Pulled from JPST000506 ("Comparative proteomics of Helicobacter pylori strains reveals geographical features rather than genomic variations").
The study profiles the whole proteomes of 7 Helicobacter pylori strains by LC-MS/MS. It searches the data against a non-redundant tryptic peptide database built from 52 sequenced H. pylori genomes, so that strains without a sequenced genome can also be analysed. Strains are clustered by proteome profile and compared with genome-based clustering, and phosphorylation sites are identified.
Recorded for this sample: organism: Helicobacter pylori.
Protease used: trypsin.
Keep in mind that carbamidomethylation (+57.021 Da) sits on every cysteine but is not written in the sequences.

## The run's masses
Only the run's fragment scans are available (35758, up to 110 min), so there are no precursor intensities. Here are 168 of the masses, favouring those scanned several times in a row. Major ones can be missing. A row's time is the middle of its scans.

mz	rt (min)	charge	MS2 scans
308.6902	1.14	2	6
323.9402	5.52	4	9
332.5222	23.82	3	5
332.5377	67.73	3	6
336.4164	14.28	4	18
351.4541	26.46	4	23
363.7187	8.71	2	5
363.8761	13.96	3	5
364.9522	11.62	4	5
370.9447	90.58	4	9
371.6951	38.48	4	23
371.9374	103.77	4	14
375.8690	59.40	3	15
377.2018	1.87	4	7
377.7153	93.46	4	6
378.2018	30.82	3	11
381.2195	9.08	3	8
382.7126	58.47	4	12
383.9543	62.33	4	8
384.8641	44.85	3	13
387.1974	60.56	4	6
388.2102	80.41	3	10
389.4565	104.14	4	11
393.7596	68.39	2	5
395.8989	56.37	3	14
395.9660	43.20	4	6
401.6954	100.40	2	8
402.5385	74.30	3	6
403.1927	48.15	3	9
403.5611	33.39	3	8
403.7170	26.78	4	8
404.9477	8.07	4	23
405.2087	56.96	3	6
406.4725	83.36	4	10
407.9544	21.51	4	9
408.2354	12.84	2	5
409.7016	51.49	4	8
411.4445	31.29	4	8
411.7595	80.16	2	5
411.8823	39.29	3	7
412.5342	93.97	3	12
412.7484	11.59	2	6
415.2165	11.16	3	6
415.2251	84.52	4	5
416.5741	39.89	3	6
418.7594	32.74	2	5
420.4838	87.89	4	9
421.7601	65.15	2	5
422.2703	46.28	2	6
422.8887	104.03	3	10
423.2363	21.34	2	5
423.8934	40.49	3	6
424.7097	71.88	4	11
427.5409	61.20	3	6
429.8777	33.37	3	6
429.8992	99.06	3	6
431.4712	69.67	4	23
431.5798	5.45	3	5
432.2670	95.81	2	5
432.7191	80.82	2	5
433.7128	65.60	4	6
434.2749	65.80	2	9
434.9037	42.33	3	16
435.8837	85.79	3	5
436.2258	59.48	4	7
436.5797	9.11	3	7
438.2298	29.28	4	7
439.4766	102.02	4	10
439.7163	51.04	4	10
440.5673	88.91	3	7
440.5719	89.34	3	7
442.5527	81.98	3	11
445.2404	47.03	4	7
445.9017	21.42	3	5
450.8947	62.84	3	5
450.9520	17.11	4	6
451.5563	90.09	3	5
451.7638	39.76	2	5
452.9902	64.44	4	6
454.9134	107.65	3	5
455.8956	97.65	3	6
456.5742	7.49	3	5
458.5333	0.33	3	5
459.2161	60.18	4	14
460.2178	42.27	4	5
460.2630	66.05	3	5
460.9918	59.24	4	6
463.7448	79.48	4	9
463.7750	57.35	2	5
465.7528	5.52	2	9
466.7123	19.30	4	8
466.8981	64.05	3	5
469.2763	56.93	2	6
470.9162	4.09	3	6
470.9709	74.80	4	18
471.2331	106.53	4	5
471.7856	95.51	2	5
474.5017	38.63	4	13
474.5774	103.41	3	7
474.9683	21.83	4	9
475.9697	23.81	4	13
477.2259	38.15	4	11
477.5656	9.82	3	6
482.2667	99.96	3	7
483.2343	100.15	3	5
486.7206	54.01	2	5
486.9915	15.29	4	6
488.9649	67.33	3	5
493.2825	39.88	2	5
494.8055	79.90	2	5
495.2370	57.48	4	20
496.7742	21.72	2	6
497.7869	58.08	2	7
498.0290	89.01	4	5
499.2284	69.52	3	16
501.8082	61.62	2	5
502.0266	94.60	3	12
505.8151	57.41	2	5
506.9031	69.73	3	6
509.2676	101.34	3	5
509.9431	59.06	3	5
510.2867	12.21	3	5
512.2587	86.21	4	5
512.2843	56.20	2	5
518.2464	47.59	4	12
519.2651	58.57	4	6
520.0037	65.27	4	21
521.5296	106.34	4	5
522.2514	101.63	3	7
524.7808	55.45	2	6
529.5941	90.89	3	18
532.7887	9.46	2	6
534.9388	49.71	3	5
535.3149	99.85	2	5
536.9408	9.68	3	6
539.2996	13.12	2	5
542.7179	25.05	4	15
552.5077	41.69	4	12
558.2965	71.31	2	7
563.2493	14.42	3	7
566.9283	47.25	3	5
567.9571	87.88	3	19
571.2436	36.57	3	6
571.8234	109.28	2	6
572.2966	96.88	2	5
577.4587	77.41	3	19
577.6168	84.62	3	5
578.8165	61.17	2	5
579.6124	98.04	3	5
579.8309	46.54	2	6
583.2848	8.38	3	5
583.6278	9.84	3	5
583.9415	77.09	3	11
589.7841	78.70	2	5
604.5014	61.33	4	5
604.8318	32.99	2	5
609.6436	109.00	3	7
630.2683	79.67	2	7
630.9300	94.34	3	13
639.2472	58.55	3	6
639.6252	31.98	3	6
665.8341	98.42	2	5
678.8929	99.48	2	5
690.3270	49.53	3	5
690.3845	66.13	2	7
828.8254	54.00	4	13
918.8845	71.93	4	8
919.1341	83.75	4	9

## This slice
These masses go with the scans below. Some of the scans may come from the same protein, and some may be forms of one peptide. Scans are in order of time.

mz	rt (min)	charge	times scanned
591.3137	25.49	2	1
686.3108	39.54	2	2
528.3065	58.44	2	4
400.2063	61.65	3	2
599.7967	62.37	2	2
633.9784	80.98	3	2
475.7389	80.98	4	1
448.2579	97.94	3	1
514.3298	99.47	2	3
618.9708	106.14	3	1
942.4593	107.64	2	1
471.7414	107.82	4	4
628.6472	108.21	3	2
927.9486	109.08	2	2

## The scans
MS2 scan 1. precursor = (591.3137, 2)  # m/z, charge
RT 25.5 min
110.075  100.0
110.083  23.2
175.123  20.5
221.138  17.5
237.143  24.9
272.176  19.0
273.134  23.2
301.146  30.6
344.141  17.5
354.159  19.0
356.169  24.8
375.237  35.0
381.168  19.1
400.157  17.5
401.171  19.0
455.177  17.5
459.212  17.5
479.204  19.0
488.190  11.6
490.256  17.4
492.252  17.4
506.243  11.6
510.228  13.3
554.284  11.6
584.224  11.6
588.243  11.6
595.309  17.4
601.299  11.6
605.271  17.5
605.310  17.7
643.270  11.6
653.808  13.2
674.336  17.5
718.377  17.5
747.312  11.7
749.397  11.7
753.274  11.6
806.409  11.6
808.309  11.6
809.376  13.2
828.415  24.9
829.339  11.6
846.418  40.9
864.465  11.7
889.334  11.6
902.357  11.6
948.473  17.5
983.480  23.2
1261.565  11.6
What each peak is: 375.237 is y3+, 490.256 is y4+, 492.252 is y8++, 718.377 is y6+, 828.415 is y7-H2O+, 846.418 is y7+, 983.480 is y8+
Candidate peptides:
1) VVHQLDDVTR (very strong)

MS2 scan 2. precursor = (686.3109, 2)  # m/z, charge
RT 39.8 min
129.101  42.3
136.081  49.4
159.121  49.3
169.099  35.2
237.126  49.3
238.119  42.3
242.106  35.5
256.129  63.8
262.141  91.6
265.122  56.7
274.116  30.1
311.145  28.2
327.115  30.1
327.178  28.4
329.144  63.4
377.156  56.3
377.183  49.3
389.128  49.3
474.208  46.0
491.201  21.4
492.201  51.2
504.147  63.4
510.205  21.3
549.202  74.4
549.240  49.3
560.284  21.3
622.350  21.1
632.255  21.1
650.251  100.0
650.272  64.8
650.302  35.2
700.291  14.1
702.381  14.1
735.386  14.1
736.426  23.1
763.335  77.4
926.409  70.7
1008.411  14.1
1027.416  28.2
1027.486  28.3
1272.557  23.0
What each peak is: 129.101 is y1-H2O+, 169.099 is b2-H2O+, 256.129 is b3-H2O+, 262.141 is y2+, 389.128 is internal TGDD, 492.201 is y4+, 632.255 is y6-H2O+, 650.272 is y6+, 763.335 is y7+, 926.409 is y8+, 1272.557 is y12+
Candidate peptides:
1) VSSATYITGDDDK (very strong)

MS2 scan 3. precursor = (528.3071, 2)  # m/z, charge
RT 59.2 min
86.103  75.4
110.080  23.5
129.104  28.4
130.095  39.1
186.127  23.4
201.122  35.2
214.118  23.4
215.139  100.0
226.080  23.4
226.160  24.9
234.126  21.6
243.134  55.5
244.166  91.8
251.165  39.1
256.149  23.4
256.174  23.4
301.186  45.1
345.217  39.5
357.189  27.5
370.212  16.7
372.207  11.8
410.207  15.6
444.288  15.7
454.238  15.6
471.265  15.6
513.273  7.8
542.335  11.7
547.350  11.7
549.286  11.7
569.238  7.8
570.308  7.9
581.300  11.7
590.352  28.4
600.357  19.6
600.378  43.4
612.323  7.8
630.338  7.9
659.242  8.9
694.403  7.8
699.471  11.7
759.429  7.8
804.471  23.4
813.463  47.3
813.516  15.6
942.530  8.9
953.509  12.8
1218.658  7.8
What each peak is: 129.104 is y1-H2O+, 215.139 is a2+, 243.134 is b2+, 244.166 is y2+, 345.217 is y3+, 370.212 is internal NVGV, 444.288 is y4+, 513.273 is b5+, 600.378 is y6+, 612.323 is b6+, 942.530 is y9+
Candidate peptides:
1) LENVGVVTPK (very strong)

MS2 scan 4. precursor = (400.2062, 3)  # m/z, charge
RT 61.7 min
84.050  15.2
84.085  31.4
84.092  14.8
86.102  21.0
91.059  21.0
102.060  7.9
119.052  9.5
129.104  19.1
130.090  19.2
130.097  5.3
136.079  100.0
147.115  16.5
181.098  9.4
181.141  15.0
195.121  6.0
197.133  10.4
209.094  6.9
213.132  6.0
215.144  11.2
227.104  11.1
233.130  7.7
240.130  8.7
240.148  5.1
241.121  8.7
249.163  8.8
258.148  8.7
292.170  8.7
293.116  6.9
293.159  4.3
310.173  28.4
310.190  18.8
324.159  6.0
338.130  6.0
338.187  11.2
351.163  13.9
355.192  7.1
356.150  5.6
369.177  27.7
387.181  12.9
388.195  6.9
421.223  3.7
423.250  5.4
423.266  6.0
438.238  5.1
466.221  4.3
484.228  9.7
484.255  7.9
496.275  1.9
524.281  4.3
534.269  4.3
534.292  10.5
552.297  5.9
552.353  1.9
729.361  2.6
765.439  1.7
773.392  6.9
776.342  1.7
What each peak is: 129.104 is y1-H2O+, 147.115 is y1+, 240.130 is b2-H2O+, 241.121 is b2-NH3+, 258.148 is b2+, 310.173 is y2+, 324.159 is b5++, 369.177 is b3-H2O+, 387.181 is b3+, 423.266 is y3+, 466.221 is b4-H2O+, 534.292 is y4-H2O+, 552.297 is y4+, 776.342 is b6+
Candidate peptides:
1) KEEPYELYK (very strong)

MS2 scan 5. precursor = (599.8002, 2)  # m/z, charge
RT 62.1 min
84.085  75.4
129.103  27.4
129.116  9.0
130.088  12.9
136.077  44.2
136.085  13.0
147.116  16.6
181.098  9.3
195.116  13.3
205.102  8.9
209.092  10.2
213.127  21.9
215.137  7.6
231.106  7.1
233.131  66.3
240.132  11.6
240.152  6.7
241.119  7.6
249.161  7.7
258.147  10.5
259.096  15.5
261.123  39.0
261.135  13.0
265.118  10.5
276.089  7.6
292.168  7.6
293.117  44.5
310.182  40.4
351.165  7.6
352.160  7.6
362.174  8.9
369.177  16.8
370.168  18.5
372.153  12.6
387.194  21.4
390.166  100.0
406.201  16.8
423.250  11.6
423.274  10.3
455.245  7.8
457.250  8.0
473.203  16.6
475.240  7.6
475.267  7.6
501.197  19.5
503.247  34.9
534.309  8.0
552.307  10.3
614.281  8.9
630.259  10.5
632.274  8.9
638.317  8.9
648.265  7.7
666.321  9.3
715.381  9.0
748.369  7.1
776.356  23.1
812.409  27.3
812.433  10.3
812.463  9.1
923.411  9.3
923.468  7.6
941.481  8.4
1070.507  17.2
The same neutral mass as scan 4, at another charge and at about the same time. Shared peaks include that scan's b2+, b6+, y1+ and y4+.
What each peak is: 129.103 is y1-H2O+, 130.088 is y1-NH3+, 136.077 is imm(Y), 147.116 is y1+, 240.132 is b2-H2O+, 241.119 is b2-NH3+, 258.147 is b2+, 292.168 is y2-H2O+, 310.182 is y2+, 369.177 is b3-H2O+, 370.168 is b3-NH3+, 387.194 is b3+, 390.166 is internal EPY, 406.201 is internal YEL, 552.307 is y4+, 666.321 is internal PYELY, 715.381 is y5+, 776.356 is b6+, 812.409 is y6+, 923.468 is y7-H2O+, 941.481 is y7+, 1070.507 is y8+
Candidate peptides:
1) KEEPYELYK (very strong)

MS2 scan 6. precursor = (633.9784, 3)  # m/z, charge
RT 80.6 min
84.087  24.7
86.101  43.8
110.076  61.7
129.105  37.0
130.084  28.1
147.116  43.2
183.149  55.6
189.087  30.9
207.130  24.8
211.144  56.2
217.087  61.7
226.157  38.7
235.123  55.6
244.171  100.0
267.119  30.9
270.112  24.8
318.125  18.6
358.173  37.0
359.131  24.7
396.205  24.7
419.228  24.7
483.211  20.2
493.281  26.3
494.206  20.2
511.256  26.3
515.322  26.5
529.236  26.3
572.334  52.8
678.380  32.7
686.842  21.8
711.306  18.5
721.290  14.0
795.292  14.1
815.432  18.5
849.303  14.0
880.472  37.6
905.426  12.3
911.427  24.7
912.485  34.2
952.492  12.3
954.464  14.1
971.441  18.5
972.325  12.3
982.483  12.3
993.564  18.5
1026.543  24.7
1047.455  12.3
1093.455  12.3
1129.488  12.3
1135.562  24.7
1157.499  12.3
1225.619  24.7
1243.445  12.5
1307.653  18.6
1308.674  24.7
What each peak is: 130.084 is y1-NH3+, 189.087 is a2+, 318.125 is b3+, 515.322 is y5+, 678.380 is y6+, 686.842 is y12++, 815.432 is y7+, 912.485 is y8+, 1026.543 is y9+, 1225.619 is y11+
Candidate peptides:
1) TDTPIM[Oxidation]AQNPHYISAPK (very strong)

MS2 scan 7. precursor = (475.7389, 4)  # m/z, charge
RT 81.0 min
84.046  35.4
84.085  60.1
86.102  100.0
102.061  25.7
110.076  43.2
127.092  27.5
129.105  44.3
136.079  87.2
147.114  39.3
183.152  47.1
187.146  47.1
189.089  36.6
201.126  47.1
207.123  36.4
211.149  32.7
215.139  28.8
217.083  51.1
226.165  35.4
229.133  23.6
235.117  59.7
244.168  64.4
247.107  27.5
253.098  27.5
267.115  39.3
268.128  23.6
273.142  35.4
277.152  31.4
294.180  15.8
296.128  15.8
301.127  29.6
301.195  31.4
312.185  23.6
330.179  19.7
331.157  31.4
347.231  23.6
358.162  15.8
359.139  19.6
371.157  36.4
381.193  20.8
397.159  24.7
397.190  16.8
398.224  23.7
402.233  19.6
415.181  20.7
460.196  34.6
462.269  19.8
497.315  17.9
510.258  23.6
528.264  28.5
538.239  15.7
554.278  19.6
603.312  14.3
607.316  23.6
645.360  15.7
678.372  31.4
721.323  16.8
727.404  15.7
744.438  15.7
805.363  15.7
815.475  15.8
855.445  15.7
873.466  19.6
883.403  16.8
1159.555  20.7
What each peak is: 136.079 is imm(Y), 147.114 is y1+, 189.089 is a2+, 217.083 is b2+, 244.168 is y2+, 402.233 is y4+, 415.181 is b4+, 497.315 is y5-H2O+, 510.258 is b5-H2O+, 528.264 is b5+, 678.372 is y6+
Candidate peptides:
1) TDTPIM[Oxidation]AQNPHYISAPK (strong)

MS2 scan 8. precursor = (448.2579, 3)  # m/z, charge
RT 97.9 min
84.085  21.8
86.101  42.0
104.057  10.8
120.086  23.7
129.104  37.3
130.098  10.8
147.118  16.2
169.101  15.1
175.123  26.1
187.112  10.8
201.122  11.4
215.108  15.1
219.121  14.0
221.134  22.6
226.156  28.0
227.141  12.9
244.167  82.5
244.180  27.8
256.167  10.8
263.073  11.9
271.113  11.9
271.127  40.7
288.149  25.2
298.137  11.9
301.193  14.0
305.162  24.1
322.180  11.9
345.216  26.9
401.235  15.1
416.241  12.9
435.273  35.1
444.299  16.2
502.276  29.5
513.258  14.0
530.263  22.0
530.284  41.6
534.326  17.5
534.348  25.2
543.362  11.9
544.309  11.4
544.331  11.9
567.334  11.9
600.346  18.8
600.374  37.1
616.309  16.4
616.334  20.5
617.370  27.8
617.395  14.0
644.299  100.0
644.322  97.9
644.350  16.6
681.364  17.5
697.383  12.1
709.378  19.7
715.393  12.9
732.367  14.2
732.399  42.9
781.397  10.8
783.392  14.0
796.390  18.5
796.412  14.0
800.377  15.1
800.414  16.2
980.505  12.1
Against scan 3, this peptide measures about 287.15 Da heavier. Recurring here: scan 3's y2+, y3+ and y6+. Shifted by that mass: scan 3's b2+ to 530.284 (b4+ here), b5+ to 800.414 (b7+ here).
What each peak is: 129.104 is y1-H2O+, 201.122 is b3++, 226.156 is y2-H2O+, 227.141 is y2-NH3+, 244.167 is y2+, 256.167 is internal VGV, 271.127 is b2-NH3+, 288.149 is b2+, 345.216 is y3+, 401.235 is b3+, 530.284 is b4+, 600.374 is y6+, 644.322 is b5+, 783.392 is b7-NH3+, 800.414 is b7+
Candidate peptides:
1) MRLENVGVVTPK (very strong)

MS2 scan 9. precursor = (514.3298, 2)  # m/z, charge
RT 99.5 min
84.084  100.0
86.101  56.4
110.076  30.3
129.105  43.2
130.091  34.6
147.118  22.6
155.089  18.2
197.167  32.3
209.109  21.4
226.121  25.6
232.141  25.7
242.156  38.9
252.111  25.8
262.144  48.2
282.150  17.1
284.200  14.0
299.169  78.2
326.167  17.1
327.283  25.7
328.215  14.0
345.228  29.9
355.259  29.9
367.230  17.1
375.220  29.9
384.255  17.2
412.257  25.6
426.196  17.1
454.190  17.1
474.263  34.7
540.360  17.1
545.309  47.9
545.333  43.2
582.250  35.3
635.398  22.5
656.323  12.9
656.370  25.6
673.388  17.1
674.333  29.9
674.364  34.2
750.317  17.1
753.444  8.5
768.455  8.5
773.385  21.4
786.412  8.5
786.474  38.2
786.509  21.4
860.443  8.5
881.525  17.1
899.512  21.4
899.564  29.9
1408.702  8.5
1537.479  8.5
What each peak is: 262.144 is y2+, 327.283 is a3+, 375.220 is y3+, 540.360 is b5+, 545.333 is y5+, 656.370 is y6-NH3+, 673.388 is y6+, 768.455 is y7-H2O+, 786.474 is y7+, 899.564 is y8+
Candidate peptides:
1) KLIQGLLDK (very strong)

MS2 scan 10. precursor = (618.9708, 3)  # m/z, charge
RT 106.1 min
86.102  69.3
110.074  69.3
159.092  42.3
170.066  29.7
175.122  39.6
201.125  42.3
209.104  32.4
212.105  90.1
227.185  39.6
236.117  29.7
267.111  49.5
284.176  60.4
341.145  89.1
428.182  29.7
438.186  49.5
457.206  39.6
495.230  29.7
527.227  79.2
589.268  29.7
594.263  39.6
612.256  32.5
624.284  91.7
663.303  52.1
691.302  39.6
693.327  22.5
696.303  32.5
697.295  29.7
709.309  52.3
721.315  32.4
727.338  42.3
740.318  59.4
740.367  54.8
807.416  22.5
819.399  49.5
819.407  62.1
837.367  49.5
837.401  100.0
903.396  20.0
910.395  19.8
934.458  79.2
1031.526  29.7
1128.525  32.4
What each peak is: 110.074 is imm(H), 159.092 is imm(W), 201.125 is b2+, 284.176 is y2+, 428.182 is internal SPNE, 527.227 is internal PNEW, 624.284 is internal PNEWP, 727.338 is b6+, 740.367 is y6+, 819.399 is y7-H2O+, 837.401 is y7+, 934.458 is y8+, 1031.526 is y9+
Candidate peptides:
1) ISPNEWPPPPPTEEHK (strong)

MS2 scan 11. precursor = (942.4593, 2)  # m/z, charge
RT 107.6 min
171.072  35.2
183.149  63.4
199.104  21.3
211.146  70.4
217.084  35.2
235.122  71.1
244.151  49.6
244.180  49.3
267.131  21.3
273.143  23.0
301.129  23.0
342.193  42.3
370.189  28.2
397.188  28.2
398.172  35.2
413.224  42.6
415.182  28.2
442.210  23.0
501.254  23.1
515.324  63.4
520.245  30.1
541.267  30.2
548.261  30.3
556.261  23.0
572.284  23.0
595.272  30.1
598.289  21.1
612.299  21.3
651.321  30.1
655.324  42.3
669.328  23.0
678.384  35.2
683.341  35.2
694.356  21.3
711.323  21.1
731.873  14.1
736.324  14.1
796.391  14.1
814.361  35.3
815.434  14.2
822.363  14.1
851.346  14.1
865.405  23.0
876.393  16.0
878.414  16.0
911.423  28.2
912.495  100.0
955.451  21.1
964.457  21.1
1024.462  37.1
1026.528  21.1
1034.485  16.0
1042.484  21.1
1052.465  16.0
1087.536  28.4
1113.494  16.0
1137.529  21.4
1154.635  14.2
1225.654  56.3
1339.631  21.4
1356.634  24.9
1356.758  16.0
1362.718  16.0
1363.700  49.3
Compared with scan 6, the neutral mass is about 16.01 Da lighter. Shared peaks include scan 6's y5+, y6+, y7+, y8+ and y9+.
What each peak is: 217.084 is b2+, 413.224 is internal PIMA, 415.182 is b4+, 515.324 is y5+, 595.272 is b11-NH3++, 655.324 is internal PIMAQN, 678.384 is y6+, 815.434 is y7+, 912.495 is y8+, 1026.528 is y9+, 1052.465 is b10-NH3+, 1225.654 is y11+, 1339.631 is y12-NH3+
Candidate peptides:
1) TDTPIMAQNPHYISAPK (very strong)

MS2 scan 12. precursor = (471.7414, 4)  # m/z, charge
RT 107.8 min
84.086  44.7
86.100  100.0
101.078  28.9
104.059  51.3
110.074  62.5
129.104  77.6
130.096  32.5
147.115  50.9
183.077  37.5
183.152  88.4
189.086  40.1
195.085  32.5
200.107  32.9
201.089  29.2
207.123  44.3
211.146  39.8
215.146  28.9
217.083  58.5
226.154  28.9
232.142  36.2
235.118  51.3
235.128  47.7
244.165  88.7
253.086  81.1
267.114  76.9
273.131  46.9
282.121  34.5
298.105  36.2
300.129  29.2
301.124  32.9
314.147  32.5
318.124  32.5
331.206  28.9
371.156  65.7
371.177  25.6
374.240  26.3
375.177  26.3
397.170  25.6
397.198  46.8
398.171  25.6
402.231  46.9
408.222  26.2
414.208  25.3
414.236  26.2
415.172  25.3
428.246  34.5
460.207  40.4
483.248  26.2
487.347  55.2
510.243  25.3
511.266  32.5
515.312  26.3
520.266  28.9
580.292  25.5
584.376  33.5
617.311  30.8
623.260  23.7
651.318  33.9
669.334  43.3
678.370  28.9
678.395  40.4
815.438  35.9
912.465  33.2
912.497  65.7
The same neutral mass as scan 11, in a different charge state and at about the same time. The peaks in common include scan 11's b2+, y5+, y6+, y7+ and y8+.
What each peak is: 110.074 is imm(H), 147.115 is y1+, 189.086 is a2+, 217.083 is b2+, 226.154 is y2-H2O+, 244.165 is y2+, 318.124 is b3+, 397.170 is b4-H2O+, 402.231 is y4+, 408.222 is y7++, 414.208 is internal HYI, 511.266 is internal PHYI, 515.312 is y5+, 669.334 is internal PHYISA, 678.370 is y6+, 815.438 is y7+, 912.497 is y8+
Candidate peptides:
1) TDTPIMAQNPHYISAPK (very strong)

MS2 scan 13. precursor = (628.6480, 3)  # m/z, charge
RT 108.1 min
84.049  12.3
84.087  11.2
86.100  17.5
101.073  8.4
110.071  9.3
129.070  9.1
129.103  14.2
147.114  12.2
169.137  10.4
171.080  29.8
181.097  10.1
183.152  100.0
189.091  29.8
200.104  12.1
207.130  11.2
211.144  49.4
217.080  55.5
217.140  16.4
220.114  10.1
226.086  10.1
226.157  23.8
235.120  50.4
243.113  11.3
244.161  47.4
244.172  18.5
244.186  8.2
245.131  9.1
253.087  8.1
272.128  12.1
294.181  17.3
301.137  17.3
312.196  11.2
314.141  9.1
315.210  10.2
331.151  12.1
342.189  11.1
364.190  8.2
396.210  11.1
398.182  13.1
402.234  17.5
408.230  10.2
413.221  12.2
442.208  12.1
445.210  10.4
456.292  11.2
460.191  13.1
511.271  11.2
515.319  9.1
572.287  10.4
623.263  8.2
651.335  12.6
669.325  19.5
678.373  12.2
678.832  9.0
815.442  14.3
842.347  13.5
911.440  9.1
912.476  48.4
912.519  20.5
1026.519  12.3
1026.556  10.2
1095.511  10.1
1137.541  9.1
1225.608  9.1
Same neutral mass as scan 12, at another charge and at about the same time. Shared peaks include scan 12's y1+, y2+, y4+, y5+, y6+, y7+, y7++ and y8+.
What each peak is: 110.071 is imm(H), 147.114 is y1+, 217.080 is b2+, 244.161 is y2+, 314.141 is internal AQN, 402.234 is y4+, 408.230 is y7++, 413.221 is internal PIMA, 515.319 is y5+, 669.325 is internal PHYISA, 678.373 is y6+, 678.832 is y12++, 815.442 is y7+, 912.476 is y8+, 1026.519 is y9+, 1137.541 is y10-NH3+, 1225.608 is y11+
Candidate peptides:
1) TDTPIMAQNPHYISAPK (very strong)

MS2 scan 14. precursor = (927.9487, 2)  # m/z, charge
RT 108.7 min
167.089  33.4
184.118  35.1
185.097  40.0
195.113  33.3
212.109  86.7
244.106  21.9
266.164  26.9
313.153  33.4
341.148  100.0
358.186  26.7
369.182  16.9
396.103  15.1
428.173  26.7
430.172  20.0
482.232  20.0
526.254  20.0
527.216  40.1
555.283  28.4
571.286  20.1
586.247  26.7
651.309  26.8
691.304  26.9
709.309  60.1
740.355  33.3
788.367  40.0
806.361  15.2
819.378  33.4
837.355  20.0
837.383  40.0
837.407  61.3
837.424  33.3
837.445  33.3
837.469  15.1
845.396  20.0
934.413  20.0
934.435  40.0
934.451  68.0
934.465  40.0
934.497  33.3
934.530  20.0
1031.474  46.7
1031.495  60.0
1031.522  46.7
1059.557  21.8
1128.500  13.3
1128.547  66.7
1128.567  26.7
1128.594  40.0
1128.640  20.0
The same neutral mass as scan 10, in a different charge state, but 3 min later. The peaks in common include that scan's y6+, y7+, y8+ and y9+.
What each peak is: 740.355 is y6+, 819.378 is y14-NH3++, 837.407 is y7+, 934.465 is y8+, 1031.522 is y9+, 1128.567 is y10+
Candidate peptides:
1) ISPNEWPPPPPTEEHK (strong)

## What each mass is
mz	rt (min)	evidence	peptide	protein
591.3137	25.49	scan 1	VVHQLDDVTR	Chemotaxis protein (A0AAE7PHN8)
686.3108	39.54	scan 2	VSSATYITGDDDK	Chemotaxis protein (A0AAE7PHN8)
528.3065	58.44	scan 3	LENVGVVTPK	nuoD
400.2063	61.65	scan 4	KEEPYELYK	nuoD
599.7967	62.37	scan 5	KEEPYELYK	nuoD
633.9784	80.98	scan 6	TDTPIM[Oxidation]AQNPHYISAPK	nuoD
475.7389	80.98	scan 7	TDTPIM[Oxidation]AQNPHYISAPK	nuoD
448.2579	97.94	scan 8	MRLENVGVVTPK	nuoD
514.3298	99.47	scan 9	KLIQGLLDK	nuoD
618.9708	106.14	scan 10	ISPNEWPPPPPTEEHK	Chemotaxis protein (A0AAE7PHN8)
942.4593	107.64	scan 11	TDTPIMAQNPHYISAPK	nuoD
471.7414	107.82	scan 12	TDTPIMAQNPHYISAPK	nuoD
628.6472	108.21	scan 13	TDTPIMAQNPHYISAPK	nuoD
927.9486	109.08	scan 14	ISPNEWPPPPPTEEHK	Chemotaxis protein (A0AAE7PHN8)

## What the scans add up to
- Scans 1, 2, 10 and 14: 3 peptides of Chemotaxis protein (HG562_00790, A0AAE7PHN8). These scans cover residues 57-82 and 209-221 of its 239 residues.
- Scans 3, 4, 5, 6, 7, 8, 9, 11, 12 and 13: 5 peptides of NADH-quinone oxidoreductase subunit D (nuoD, Q9ZJW4). These scans cover residues 200-208, 214-225, 248-256 and 298-314 of its 409 residues.